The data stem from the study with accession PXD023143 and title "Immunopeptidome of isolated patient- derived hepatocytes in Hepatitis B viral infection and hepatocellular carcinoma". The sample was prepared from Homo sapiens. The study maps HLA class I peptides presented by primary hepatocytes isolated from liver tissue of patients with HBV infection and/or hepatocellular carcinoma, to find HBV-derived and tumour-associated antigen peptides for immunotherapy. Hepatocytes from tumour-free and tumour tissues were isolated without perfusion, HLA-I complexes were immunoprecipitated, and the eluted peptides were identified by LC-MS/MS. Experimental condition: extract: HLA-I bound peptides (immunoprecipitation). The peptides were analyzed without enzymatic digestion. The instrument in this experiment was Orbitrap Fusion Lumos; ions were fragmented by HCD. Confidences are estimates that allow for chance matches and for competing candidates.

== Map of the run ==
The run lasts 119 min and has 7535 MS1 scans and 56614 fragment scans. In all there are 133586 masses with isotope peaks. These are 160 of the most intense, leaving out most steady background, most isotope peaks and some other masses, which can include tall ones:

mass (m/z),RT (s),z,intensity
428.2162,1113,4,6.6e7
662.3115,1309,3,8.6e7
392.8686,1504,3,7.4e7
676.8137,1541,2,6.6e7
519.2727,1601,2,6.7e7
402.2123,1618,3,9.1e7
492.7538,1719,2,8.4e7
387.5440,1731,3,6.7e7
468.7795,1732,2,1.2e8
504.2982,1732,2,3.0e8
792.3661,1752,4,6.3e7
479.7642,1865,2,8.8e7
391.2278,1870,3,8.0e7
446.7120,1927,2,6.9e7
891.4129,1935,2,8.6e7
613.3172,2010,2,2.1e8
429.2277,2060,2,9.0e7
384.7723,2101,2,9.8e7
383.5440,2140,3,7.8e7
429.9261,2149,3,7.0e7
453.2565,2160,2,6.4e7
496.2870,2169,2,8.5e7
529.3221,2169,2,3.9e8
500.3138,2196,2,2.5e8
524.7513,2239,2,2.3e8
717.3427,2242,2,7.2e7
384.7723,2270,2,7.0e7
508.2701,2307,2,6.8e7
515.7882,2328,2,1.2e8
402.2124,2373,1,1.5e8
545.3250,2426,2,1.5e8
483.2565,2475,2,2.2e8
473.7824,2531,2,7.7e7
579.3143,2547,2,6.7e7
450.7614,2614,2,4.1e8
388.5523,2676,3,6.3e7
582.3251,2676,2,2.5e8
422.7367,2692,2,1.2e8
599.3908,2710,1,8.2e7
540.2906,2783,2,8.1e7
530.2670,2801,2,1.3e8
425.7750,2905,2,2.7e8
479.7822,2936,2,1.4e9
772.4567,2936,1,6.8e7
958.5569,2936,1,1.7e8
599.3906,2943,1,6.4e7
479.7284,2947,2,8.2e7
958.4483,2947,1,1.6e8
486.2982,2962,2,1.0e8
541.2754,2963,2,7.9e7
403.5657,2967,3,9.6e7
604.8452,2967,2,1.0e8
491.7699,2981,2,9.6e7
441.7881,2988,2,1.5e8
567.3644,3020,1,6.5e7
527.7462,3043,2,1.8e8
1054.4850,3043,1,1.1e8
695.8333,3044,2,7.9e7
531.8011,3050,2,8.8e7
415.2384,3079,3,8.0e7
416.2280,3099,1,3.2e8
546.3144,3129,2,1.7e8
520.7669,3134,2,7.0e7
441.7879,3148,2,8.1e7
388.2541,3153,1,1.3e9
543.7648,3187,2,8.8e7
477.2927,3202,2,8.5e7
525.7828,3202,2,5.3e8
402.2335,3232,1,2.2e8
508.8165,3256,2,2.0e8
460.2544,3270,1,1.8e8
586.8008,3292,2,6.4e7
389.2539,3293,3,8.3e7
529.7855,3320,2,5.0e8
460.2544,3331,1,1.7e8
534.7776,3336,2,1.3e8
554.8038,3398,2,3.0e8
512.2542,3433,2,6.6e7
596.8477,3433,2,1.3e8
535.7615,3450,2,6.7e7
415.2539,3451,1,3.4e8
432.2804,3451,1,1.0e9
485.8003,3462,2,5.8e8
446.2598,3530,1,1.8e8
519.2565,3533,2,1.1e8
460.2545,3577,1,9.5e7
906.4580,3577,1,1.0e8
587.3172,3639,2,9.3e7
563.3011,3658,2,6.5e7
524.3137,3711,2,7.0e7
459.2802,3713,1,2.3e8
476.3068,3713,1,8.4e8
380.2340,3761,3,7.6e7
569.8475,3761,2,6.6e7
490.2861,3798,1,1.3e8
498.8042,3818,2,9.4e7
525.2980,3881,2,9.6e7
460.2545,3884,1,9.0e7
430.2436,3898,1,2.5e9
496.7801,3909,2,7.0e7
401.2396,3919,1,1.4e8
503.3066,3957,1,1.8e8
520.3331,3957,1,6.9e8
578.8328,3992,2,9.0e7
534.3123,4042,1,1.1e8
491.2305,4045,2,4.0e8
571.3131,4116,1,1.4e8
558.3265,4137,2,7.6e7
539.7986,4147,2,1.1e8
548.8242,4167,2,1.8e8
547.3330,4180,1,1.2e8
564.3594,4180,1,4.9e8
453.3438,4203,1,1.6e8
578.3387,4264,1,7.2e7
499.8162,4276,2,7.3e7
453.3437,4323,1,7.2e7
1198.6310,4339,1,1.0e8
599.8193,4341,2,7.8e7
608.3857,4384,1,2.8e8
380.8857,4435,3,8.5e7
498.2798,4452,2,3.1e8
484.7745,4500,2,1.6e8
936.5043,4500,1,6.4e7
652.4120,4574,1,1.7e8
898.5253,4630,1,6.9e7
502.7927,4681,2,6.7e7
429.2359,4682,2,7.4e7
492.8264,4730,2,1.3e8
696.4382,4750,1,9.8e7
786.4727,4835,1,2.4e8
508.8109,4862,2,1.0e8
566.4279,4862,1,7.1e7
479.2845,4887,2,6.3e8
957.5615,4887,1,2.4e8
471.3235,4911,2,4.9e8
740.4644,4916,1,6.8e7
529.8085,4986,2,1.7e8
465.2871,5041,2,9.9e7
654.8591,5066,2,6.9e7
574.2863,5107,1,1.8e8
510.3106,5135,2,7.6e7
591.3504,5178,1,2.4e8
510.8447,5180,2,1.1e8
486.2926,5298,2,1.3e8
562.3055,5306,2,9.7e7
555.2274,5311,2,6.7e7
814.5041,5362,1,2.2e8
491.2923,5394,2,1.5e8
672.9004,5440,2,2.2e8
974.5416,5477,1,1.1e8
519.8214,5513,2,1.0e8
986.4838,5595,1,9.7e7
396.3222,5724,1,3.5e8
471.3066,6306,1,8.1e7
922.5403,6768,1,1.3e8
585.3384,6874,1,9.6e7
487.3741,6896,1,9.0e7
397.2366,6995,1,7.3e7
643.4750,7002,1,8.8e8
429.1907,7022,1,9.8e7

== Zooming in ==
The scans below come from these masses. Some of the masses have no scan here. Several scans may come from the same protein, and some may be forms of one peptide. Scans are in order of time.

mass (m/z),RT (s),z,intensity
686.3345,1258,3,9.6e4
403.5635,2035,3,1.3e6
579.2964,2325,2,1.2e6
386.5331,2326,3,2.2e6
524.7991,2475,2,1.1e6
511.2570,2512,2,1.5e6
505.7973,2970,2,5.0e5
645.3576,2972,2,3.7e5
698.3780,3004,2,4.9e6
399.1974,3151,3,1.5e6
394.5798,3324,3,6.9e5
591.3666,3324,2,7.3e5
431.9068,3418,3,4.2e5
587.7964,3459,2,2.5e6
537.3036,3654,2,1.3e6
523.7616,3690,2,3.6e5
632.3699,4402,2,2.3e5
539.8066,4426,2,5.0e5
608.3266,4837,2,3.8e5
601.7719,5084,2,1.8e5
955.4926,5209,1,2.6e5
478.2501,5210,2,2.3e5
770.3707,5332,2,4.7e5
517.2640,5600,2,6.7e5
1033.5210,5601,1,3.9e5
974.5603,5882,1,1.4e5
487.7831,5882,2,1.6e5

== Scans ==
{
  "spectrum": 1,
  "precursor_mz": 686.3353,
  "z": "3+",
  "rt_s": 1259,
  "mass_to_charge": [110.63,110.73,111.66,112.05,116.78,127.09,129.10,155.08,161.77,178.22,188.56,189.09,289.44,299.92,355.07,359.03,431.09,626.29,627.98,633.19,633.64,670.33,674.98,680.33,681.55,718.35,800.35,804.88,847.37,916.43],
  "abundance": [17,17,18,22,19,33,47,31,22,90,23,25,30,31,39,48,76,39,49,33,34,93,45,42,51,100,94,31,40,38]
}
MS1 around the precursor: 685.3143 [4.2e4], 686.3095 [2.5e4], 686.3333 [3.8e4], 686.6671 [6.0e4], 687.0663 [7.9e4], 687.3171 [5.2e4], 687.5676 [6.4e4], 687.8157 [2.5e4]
Interpretation: no peptide assigned

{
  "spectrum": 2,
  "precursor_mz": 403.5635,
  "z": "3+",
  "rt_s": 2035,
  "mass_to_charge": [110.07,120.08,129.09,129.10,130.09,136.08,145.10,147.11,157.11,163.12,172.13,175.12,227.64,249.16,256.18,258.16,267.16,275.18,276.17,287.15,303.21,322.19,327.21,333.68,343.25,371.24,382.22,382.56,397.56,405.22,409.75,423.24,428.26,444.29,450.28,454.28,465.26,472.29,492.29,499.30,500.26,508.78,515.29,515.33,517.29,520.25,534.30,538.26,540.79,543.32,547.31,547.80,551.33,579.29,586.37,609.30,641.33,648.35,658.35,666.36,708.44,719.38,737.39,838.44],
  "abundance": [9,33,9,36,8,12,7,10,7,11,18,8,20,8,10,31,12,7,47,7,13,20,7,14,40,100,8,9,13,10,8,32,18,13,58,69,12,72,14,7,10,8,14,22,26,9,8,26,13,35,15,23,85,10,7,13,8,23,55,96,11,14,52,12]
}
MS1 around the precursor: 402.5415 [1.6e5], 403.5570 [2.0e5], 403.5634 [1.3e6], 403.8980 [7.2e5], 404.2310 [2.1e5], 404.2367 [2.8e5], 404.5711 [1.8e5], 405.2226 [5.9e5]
Interpretation: RTITADTFRK (99%)
Protein: Erythropoietin (EPO, P01588)
Fragment matches: Imm-F 120.08 | y1-18 129.10 | y1-17 130.09 | y1 147.11 | b4-18^2 227.64 | b2 258.16 | y4-18^2 267.16 | y4^2 276.17 | y2 303.21 | y5^2 333.68 | a3 343.25 | b3 371.24 | prec-18^3 397.56 | int(TFR) 405.22 | a4 444.29 | y3 450.28 | b4-18 454.28 | b4 472.29 | a5 515.33 | int(DTFR) 520.25 | y4-17 534.30 | b5 543.32 | y4 551.33 | b6-17 641.33 | y5-18 648.35 | b6 658.35 | y5 666.36 | y6-18 719.38 | y6 737.39 | y7 838.44

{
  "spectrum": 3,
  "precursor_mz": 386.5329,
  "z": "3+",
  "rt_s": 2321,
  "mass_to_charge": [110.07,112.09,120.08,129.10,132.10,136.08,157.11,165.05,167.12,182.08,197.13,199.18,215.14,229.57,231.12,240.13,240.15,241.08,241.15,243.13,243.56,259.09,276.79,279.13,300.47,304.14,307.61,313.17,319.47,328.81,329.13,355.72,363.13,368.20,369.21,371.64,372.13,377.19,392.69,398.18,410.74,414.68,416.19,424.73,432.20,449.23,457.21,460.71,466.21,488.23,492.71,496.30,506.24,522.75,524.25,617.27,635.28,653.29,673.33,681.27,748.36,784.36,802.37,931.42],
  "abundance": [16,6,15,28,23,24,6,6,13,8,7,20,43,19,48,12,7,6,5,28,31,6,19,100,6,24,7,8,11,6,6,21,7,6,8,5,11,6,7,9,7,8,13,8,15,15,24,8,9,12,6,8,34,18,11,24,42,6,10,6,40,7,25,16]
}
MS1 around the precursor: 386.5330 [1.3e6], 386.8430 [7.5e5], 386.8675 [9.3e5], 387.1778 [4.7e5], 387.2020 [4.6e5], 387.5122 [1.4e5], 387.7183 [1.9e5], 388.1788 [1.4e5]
Interpretation: LLEEEIQHF (90%) / IELPYHGESI (10%)
Protein: Bombesin receptor-activated protein C6orf89 (C6orf89, Q6UWU4)
Fragment matches, assuming the first: Imm-H 110.07 | Imm-F 120.08 | a2 199.18 | y6-18^2 392.69 | y7-18^2 457.21 | y7^2 466.21 | y8^2 522.75 | y5 673.33 | y6-18 784.36 | y6 802.37 | y7 931.42

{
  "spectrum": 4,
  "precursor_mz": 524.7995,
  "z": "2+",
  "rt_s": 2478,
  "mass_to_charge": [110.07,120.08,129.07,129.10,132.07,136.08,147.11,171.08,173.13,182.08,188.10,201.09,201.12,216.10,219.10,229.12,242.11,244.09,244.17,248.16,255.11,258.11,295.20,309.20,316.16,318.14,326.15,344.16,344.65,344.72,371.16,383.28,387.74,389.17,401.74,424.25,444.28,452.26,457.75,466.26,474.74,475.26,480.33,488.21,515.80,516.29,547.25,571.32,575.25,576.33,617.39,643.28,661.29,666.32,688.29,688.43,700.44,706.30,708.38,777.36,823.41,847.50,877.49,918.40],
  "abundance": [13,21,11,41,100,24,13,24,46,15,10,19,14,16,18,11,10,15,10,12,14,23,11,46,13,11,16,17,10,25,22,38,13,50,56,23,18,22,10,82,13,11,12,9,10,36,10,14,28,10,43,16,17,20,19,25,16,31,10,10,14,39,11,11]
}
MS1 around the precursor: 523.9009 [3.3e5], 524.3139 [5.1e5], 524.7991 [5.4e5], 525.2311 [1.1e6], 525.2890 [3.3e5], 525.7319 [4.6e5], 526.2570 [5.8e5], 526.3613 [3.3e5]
Interpretation: RLLPHANEV (99%)
Protein: Apolipoprotein A-IV (APOA4, P06727)
Fragment matches: Imm-H 110.07 | y2-18 229.12 | b5^2 309.20 | b6^2 344.72 | b3 383.28 | b7^2 401.74 | b8-17^2 457.75 | b8^2 466.26 | b4 480.33 | prec-18^2 515.80 | prec-17^2 516.29 | b5 617.39 | y6 666.32 | b6 688.43

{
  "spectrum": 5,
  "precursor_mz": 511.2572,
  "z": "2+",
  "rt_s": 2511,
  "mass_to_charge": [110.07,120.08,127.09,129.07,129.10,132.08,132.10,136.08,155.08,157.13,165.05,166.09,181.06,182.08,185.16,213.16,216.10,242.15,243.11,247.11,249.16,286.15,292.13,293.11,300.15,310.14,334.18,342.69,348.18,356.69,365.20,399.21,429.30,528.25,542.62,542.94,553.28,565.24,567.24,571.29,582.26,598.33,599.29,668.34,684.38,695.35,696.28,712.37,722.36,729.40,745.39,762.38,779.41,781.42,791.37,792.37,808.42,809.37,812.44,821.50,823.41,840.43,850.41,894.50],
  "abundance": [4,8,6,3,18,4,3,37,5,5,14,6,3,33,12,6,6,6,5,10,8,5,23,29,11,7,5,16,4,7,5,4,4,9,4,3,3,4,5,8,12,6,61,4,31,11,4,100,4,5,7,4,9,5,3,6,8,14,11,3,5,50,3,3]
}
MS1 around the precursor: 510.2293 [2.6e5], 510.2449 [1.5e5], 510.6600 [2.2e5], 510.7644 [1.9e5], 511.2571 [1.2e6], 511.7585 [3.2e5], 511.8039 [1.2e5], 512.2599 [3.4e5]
Interpretation: NQREALQY (99%)
Protein: E3 ubiquitin-protein transferase RMND5A (RMND5A, Q9H871)
Fragment matches: Imm-Y 136.08 | y1 182.08 | int(LQ) 242.15 | b2 243.11 | int(RE) 286.15 | y2-18 292.13 | y2-17 293.11 | b5^2 300.15 | y2 310.14 | b6-17^2 348.18 | b6^2 356.69 | b3 399.21 | b4 528.25 | a5 571.29 | b5-17 582.26 | b5 599.29 | a6 684.38 | b6-17 695.35 | b6 712.37 | y6-17 762.38 | y6 779.41 | a7 812.44 | b7-17 823.41 | b7 840.43

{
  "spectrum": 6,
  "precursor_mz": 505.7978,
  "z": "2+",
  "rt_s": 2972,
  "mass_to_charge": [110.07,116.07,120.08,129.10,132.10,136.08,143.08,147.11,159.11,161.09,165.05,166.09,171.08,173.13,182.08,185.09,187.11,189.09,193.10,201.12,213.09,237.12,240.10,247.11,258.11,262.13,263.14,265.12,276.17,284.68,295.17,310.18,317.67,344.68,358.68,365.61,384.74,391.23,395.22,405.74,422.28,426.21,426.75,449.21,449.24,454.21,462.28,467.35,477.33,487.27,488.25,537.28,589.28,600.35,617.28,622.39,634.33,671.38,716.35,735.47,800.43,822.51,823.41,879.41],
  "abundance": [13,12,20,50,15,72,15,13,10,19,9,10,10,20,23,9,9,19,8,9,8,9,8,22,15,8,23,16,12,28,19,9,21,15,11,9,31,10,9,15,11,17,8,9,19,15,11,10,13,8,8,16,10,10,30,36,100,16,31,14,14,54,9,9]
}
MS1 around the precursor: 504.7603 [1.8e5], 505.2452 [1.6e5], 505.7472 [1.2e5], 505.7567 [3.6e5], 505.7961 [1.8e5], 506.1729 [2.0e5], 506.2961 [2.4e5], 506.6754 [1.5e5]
Interpretation: STSISIFKK (99%)
Protein: Kremen protein 1 (KREMEN1, Q96MU8)
Fragment matches: Imm-F 120.08 | y1-18 129.10 | y1 147.11 | a2 161.09 | b2-18 171.08 | b2 189.09 | b3-18 258.11 | y3 422.28 | y8^2 462.28 | y5 622.39 | y6 735.47 | y7 822.51

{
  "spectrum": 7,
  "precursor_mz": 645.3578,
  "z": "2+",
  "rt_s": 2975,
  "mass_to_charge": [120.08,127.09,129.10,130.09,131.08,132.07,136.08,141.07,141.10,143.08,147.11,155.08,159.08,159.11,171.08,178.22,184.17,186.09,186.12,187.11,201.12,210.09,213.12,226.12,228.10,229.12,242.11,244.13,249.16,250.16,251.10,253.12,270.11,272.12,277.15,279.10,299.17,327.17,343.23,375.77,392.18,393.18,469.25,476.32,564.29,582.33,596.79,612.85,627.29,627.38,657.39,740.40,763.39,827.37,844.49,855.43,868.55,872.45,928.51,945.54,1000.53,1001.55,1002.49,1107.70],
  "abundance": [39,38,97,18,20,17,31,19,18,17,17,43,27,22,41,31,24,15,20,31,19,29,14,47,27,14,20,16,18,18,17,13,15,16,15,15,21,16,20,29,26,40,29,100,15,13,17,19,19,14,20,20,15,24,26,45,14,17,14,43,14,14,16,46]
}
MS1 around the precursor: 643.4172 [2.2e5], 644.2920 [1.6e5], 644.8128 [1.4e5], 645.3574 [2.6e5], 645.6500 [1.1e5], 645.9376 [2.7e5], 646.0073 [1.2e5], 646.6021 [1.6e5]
Interpretation: GTSVTSAKVAVNGV (90%)
Protein: Serine hydrolase BPHL (BPHL, Q86WA6)
Fragment matches: a2 131.08 | b2-18 141.07 | b2 159.08 | b3-18 228.10 | y3-17 272.12 | b4-18 327.17 | y9 844.49 | y10-17 928.51 | y10 945.54 | b11 1001.55

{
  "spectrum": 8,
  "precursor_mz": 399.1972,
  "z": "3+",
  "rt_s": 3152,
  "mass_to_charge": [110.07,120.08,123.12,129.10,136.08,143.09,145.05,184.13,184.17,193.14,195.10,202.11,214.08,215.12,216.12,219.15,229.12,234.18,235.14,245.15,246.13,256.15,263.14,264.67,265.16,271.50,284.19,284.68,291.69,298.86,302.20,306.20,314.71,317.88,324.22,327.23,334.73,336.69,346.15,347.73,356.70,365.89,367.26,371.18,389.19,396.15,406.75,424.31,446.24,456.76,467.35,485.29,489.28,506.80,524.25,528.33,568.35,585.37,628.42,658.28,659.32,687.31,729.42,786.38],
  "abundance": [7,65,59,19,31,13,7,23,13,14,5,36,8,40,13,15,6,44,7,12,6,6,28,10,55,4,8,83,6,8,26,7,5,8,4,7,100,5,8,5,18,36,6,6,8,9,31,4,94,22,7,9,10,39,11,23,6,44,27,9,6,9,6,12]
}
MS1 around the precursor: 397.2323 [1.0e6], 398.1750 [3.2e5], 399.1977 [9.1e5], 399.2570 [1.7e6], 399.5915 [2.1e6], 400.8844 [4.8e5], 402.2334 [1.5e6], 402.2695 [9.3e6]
Interpretation: FVYKEEHPF (90%)
Protein: Gamma-aminobutyric acid receptor-associated protein (GABARAP, O95166)
Fragment matches: Imm-H 110.07 | Imm-F 120.08 | Imm-Y 136.08 | a2 219.15 | y2 263.14 | y5 658.28 | y6 786.38

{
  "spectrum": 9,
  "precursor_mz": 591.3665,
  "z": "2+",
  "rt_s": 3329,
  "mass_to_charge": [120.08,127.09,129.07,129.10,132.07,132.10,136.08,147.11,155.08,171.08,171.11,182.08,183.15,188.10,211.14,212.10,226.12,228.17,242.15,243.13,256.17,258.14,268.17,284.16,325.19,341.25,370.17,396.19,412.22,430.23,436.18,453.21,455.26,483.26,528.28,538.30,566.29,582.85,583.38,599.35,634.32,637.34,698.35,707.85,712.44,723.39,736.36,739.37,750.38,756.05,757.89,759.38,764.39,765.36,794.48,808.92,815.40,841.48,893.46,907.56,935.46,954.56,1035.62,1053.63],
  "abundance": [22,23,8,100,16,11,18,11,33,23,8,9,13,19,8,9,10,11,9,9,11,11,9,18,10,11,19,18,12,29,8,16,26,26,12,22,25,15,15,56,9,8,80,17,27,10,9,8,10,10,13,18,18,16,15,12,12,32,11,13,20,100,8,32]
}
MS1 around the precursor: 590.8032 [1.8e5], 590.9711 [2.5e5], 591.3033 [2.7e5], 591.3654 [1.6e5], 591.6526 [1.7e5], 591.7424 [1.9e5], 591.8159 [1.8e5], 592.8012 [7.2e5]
Interpretation: KVIELPNIQK (99%)
Protein: Ubiquitin carboxyl-terminal hydrolase 11 (USP11, P51784)
Fragment matches: y1-18 129.10 | y1 147.11 | b2-17 211.14 | b2 228.17 | y2-17 258.14 | int(LPN) 325.19 | b3 341.25 | prec-17^2 582.85 | b5 583.38 | y5 599.35 | y6 712.44 | b7 794.48 | y7 841.48 | b8 907.56 | y8 954.56 | b9 1035.62 | y9 1053.63

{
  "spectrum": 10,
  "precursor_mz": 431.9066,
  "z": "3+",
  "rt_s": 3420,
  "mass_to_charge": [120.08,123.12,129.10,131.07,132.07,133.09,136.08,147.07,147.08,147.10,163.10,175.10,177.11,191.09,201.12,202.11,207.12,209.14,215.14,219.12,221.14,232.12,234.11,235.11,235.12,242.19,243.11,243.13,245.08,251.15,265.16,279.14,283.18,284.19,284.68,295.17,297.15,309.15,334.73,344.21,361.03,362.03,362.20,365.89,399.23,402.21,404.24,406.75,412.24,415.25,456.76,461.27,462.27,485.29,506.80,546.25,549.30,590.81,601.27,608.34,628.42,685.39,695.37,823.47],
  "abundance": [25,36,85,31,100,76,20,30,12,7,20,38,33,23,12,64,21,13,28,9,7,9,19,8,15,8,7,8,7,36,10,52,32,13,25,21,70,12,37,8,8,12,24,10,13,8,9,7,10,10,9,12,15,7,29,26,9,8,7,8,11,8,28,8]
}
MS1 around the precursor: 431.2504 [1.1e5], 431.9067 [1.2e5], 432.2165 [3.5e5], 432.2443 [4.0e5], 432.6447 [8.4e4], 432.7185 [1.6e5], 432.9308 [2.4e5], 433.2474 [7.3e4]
Interpretation: LEDLKSFVKSQ (90%)
Protein: Complement component 1 Q subcomponent-binding protein, mitochondrial (C1QBP, Q07021)
Fragment matches: Imm-F 120.08 | y1 147.08 | a2 215.14 | y2 234.11 | b2 243.13 | y3 362.20 | y7^2 412.24 | y4 461.27 | y10^2 590.81 | y5 608.34 | y6 695.37 | y7 823.47

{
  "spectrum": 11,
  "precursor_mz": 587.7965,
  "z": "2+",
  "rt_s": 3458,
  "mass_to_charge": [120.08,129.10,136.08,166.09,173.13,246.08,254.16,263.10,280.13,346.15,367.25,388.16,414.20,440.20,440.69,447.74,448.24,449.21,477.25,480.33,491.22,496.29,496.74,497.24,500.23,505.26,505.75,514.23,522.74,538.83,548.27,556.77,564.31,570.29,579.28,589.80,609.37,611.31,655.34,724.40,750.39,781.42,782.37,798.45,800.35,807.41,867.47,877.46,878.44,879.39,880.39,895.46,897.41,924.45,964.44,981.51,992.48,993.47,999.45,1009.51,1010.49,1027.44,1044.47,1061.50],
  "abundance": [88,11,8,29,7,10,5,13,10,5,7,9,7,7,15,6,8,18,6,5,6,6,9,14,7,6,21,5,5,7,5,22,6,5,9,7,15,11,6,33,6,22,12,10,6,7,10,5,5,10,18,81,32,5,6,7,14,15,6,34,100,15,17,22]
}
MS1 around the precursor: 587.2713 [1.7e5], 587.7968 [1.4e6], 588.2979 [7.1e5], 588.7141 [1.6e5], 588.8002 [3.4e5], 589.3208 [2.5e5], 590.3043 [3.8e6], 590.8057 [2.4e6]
Interpretation: IPRIEDGNNF (99%)
Protein: Proteasome activator complex subunit 1 (PSME1, Q06323) (or a close relative)
Fragment matches: Imm-F 120.08 | y1 166.09 | int(PR) 254.16 | y2-17 263.10 | y2 280.13 | b3 367.25 | b8^2 448.24 | b4 480.33 | int(PRIE) 496.29 | b9-17^2 496.74 | b9^2 505.26 | y9-17^2 522.74 | prec-17^2 579.28 | b5 609.37 | int(PRIED) 611.31 | b6 724.40 | b7 781.42 | a8 867.47 | b8-18 877.46 | b8-17 878.44 | b8 895.46 | y8 964.44 | a9 981.51 | b9-17 992.48 | b9 1009.51 | y9-17 1044.47 | y9 1061.50

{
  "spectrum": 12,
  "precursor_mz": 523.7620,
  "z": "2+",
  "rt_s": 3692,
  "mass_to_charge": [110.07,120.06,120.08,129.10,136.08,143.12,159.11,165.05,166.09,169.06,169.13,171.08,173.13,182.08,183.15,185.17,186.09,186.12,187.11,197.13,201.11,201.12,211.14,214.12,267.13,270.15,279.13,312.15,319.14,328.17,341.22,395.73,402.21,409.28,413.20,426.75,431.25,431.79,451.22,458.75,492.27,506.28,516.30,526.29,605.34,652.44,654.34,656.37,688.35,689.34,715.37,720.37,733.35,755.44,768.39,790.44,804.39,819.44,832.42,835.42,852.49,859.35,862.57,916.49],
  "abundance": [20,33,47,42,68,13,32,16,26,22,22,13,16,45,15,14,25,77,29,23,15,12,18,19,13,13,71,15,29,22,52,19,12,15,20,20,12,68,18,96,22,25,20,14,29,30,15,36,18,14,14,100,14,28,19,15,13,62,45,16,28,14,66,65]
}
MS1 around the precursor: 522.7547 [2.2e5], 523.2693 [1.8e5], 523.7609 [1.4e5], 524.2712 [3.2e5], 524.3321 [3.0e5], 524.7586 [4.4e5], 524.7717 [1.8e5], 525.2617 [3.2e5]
Interpretation: SPVEIQNPY (90%)
Protein: Apoptosis-stimulating of p53 protein 2 (TP53BP2, Q13625)
Fragment matches: Imm-Y 136.08 | y1 182.08 | y2 279.13 | b4 413.20 | b5 526.29 | b6 654.34 | b7 768.39

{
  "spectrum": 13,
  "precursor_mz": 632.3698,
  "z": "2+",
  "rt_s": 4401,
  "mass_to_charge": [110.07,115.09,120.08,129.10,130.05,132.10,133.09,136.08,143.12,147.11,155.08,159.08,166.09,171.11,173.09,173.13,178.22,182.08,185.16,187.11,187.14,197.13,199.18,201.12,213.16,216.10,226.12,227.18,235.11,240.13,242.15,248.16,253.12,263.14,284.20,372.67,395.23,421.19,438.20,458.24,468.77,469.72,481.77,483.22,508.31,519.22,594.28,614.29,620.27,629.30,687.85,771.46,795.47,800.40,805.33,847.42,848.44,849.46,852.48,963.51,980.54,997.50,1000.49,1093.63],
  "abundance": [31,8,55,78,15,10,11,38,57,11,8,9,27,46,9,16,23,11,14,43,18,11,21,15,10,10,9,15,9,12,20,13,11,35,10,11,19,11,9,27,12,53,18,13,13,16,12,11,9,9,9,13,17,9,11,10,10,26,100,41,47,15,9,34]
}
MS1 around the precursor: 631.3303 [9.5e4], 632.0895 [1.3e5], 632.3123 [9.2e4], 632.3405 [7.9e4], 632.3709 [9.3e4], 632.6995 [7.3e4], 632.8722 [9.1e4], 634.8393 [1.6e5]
Interpretation: AVLQGSSLLFTK (99%)
Protein: Rho GTPase-activating protein 12 (ARHGAP12, Q8IWW6)
Fragment matches: Imm-F 120.08 | y1-18 129.10 | a2 143.12 | y1 147.11 | b2 171.11 | y2 248.16 | b3 284.20 | y3 395.23 | y9-18^2 481.77 | y4 508.31 | y7 795.47 | y8 852.48 | y9-17 963.51 | y9 980.54 | y10 1093.63

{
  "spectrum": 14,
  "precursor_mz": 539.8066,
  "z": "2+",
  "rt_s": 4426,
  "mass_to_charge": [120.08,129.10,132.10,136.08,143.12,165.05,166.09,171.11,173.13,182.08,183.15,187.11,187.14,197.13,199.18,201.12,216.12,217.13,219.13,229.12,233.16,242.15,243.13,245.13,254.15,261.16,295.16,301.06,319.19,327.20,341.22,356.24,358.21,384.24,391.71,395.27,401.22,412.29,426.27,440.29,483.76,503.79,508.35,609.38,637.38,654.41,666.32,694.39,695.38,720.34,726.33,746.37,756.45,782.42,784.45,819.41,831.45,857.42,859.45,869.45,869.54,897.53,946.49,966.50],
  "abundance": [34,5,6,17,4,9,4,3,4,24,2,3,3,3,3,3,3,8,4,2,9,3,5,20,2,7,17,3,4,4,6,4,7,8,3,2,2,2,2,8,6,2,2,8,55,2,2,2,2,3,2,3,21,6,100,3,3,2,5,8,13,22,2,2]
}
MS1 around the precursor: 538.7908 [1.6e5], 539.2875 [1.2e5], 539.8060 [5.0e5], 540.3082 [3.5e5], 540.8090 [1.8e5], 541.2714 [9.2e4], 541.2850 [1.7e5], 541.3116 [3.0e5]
Interpretation: RQVPGVFLY (99%)
Protein: CST complex subunit STN1 (STN1, Q9H668)
Fragment matches: Imm-F 120.08 | Imm-Y 136.08 | y1 182.08 | int(VP) 197.13 | int(FL-28) 233.16 | int(VPG) 254.15 | int(FL) 261.16 | y2 295.16 | b6^2 319.19 | a3 356.24 | b3 384.24 | int(PGVF) 401.22 | a6 609.38 | b6 637.38 | y6 695.38 | a7 756.45 | b7 784.45 | a8 869.54 | b8 897.53

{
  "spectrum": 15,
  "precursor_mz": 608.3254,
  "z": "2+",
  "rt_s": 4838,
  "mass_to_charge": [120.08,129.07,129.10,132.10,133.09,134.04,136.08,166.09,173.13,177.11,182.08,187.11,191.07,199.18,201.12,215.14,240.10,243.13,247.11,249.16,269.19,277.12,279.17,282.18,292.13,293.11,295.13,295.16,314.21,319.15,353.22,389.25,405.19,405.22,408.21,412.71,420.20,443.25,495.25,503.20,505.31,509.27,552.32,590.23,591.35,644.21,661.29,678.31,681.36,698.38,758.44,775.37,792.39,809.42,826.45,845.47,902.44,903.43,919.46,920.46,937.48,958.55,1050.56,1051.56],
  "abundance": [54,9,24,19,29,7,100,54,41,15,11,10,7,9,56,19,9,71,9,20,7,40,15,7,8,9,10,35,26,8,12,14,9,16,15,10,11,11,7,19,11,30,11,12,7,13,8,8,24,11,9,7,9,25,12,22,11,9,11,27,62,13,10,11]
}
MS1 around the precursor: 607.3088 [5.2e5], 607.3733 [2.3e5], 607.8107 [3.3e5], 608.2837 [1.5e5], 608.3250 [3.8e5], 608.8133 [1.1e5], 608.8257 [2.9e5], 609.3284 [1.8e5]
Interpretation: KLFYEQQLF (99%)
Protein: Kelch repeat and BTB domain-containing protein 2 (KBTBD2, Q8IY47)
Fragment matches: Imm-F 120.08 | Imm-Y 136.08 | y1 166.09 | y2 279.17 | b3 389.25 | b6^2 405.22 | b4 552.32 | b5 681.36 | b6-17 792.39 | b6 809.42 | b7-18 919.46 | b7-17 920.46 | b7 937.48 | b8 1050.56 | b8 isotope 1051.56

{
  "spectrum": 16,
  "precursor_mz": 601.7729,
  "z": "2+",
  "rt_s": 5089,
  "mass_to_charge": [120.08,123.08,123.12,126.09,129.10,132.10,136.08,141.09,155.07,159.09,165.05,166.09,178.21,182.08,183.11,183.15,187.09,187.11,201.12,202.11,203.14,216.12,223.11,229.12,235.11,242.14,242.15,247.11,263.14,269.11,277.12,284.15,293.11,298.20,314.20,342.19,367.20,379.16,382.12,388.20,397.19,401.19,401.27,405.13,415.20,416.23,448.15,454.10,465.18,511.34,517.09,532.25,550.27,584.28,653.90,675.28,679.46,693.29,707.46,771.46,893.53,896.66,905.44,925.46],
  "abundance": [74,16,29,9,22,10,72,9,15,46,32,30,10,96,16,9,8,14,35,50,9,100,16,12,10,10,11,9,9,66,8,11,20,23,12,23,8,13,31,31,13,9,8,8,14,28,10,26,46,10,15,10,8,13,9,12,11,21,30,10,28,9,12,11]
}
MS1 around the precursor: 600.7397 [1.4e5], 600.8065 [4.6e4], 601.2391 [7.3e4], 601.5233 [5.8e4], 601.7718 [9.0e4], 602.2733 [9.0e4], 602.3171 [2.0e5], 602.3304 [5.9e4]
Interpretation: EVWYDIQSY (99%)
Protein: Neutral alpha-glucosidase AB (GANAB, Q14697)
Fragment matches: Imm-Y 136.08 | Imm-W 159.09 | y1 182.08 | a2 201.12 | b2 229.12 | y2 269.11 | y3-18 379.16 | b3-18 397.19 | b3 415.20 | int(WYD) 465.18 | b5-18 675.28 | b5 693.29

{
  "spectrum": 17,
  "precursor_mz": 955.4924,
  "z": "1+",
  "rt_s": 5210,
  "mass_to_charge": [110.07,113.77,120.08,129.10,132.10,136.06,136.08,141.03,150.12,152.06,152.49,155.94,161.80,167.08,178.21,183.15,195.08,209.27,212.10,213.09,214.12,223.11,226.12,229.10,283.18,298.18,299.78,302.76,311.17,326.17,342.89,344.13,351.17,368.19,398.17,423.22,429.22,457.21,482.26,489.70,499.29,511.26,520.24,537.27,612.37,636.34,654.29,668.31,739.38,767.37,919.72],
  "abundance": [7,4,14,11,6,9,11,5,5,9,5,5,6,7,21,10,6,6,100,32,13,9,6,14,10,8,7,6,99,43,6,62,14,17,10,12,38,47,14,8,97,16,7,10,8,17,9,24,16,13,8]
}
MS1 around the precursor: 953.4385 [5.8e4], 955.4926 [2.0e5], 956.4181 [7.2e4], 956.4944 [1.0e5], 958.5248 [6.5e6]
Interpretation: MPDLPNVGL (99%)
Protein: Elongator complex protein 3 (ELP3, Q9H9T3)
Fragment matches: y1 132.10 | b2 229.10 | int(PNV) 311.17 | int(PDL) 326.17 | b3 344.13 | int(PNVG) 368.19 | int(PDLP) 423.22 | a4 429.22 | b4 457.21 | y5-17 482.26 | y5 499.29 | int(PDLPN) 537.27 | y6 612.37 | int(PDLPNV) 636.34 | b6 668.31 | a7 739.38 | b7 767.37

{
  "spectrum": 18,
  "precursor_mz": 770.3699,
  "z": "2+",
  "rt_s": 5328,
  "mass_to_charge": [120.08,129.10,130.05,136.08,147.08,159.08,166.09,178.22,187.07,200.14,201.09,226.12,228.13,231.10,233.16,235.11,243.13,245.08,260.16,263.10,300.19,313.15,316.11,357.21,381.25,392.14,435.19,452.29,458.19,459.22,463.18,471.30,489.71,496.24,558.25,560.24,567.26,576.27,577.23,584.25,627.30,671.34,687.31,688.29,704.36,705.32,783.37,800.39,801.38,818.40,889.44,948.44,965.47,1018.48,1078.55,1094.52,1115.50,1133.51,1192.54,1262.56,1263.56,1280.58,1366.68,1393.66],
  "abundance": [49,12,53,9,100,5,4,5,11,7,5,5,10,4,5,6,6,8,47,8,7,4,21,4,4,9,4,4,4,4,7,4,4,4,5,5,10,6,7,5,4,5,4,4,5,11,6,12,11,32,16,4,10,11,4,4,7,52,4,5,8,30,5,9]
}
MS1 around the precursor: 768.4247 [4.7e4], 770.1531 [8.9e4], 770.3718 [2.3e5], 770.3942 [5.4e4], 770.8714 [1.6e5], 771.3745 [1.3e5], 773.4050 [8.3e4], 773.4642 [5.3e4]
Interpretation: ADEFNKLAEDFLQ (99%)
Protein: Serine hydrolase BPHL (BPHL, Q86WA6)
Fragment matches: Imm-F 120.08 | y1-17 130.05 | y1 147.08 | a2 159.08 | b2 187.07 | int(AE) 201.09 | int(DF-28) 235.11 | y2-17 243.13 | int(DE) 245.08 | y2 260.16 | int(DF) 263.10 | b3 316.11 | int(DEF) 392.14 | a4 435.19 | b4 463.18 | b10-18^2 558.25 | b10^2 567.26 | b5 577.23 | b6-18 687.31 | b6-17 688.29 | b6 705.32 | b7-18 800.39 | b7-17 801.38 | b7 818.40 | b8 889.44 | b9 1018.48 | b10-18 1115.50 | b10 1133.51 | b11-18 1262.56 | b11 1280.58 | b12 1393.66

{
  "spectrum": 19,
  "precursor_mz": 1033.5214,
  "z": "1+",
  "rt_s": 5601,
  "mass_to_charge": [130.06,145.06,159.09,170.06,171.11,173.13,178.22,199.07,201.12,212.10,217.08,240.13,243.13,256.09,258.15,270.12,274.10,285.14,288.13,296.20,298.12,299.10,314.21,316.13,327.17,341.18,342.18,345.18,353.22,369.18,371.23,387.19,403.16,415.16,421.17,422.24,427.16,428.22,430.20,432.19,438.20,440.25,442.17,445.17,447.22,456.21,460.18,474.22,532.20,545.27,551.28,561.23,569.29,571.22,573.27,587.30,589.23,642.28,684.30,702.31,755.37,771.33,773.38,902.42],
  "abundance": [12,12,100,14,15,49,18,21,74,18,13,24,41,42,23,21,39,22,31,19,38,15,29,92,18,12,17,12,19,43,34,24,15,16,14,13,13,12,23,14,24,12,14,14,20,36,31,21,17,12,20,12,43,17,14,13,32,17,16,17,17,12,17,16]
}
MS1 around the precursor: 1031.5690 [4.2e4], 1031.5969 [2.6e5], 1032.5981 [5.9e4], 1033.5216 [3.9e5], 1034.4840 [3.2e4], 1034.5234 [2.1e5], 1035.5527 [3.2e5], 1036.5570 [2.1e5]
Interpretation: SLIGSEWEL (99%)
Protein: Protocadherin-12 (PCDH12, Q9NPG4)
Fragment matches: Imm-W 159.09 | a2 173.13 | b2 201.12 | int(IGS-18) 240.13 | y2-18 243.13 | int(GSE-18) 256.09 | int(IGS) 258.15 | int(GSE) 274.10 | b3 314.21 | b4-18 353.22 | b4 371.23 | int(IGSE) 387.19 | int(SEW) 403.16 | int(EWE-18) 427.16 | b5-18 440.25 | int(EWE) 445.17 | y3 447.22 | int(GSEW) 460.18 | int(SEWE) 532.20 | b6-18 569.29 | b6 587.30 | y6-18 702.31 | b7-18 755.37 | b7 773.38 | b8 902.42

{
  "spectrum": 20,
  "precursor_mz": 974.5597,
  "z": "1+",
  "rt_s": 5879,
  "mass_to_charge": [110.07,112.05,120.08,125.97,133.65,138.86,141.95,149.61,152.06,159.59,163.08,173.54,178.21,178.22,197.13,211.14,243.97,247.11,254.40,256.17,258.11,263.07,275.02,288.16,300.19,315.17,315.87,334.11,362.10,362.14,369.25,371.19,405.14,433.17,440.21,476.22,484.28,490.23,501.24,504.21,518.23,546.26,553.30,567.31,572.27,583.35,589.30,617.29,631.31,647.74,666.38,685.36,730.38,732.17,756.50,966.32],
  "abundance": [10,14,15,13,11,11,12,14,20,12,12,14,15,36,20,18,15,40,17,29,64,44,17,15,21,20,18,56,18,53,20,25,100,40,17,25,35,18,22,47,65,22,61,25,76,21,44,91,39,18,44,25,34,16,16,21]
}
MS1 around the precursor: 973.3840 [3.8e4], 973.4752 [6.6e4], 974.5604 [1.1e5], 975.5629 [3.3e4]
Interpretation: VM[Oxidation]DAALLLI (90%)
Protein: Eukaryotic translation initiation factor 2 subunit 3B (EIF2S3B, Q2VIR3) (or a close relative)
Fragment matches: b2 247.11 | b3 362.14 | b4 433.17 | b5-64 440.21 | a5 476.22 | b5 504.21 | b6-64 553.30 | a6 589.30 | b6 617.29 | b7-64 666.38 | b7 730.38

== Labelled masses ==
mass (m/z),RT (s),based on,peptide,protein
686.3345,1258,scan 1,unknown,-
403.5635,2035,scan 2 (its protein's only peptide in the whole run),RTITADTFRK,EPO (rests on one peptide)
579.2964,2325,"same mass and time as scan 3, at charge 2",LLEEEIQHF,C6orf89
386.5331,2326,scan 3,LLEEEIQHF,C6orf89
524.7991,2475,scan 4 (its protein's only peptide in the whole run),RLLPHANEV,APOA4 (rests on one peptide)
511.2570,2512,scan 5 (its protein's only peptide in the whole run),NQREALQY,RMND5A (rests on one peptide)
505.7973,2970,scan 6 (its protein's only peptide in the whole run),STSISIFKK,KREMEN1 (rests on one peptide)
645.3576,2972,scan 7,GTSVTSAKVAVNGV,BPHL
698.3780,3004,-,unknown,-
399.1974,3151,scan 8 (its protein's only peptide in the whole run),FVYKEEHPF,GABARAP (rests on one peptide)
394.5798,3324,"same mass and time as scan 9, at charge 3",KVIELPNIQK,USP11
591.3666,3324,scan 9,KVIELPNIQK,USP11
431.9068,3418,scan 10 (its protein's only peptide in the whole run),LEDLKSFVKSQ,C1QBP (rests on one peptide)
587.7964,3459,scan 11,IPRIEDGNNF,PSME1 (or a close relative)
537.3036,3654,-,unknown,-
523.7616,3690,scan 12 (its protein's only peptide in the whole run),SPVEIQNPY,TP53BP2 (rests on one peptide)
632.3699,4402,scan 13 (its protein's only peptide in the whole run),AVLQGSSLLFTK,ARHGAP12 (rests on one peptide)
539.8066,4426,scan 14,RQVPGVFLY,STN1
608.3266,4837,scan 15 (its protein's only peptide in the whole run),KLFYEQQLF,KBTBD2 (rests on one peptide)
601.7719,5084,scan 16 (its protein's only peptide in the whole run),EVWYDIQSY,GANAB (rests on one peptide)
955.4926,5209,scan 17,MPDLPNVGL,ELP3
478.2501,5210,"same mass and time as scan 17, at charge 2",MPDLPNVGL,ELP3
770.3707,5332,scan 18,ADEFNKLAEDFLQ,BPHL
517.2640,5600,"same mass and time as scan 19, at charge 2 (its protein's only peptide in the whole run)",SLIGSEWEL,PCDH12 (rests on one peptide)
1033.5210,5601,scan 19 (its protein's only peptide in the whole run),SLIGSEWEL,PCDH12 (rests on one peptide)
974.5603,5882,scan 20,VM[Oxidation]DAALLLI,EIF2S3B (or a close relative)
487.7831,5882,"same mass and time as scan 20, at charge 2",VM[Oxidation]DAALLLI,EIF2S3B (or a close relative)

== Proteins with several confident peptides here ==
- Scans 7 and 18: 2 peptides of Serine hydrolase BPHL (BPHL, Q86WA6). These scans cover residues 36-49 and 279-291 of its 291 residues.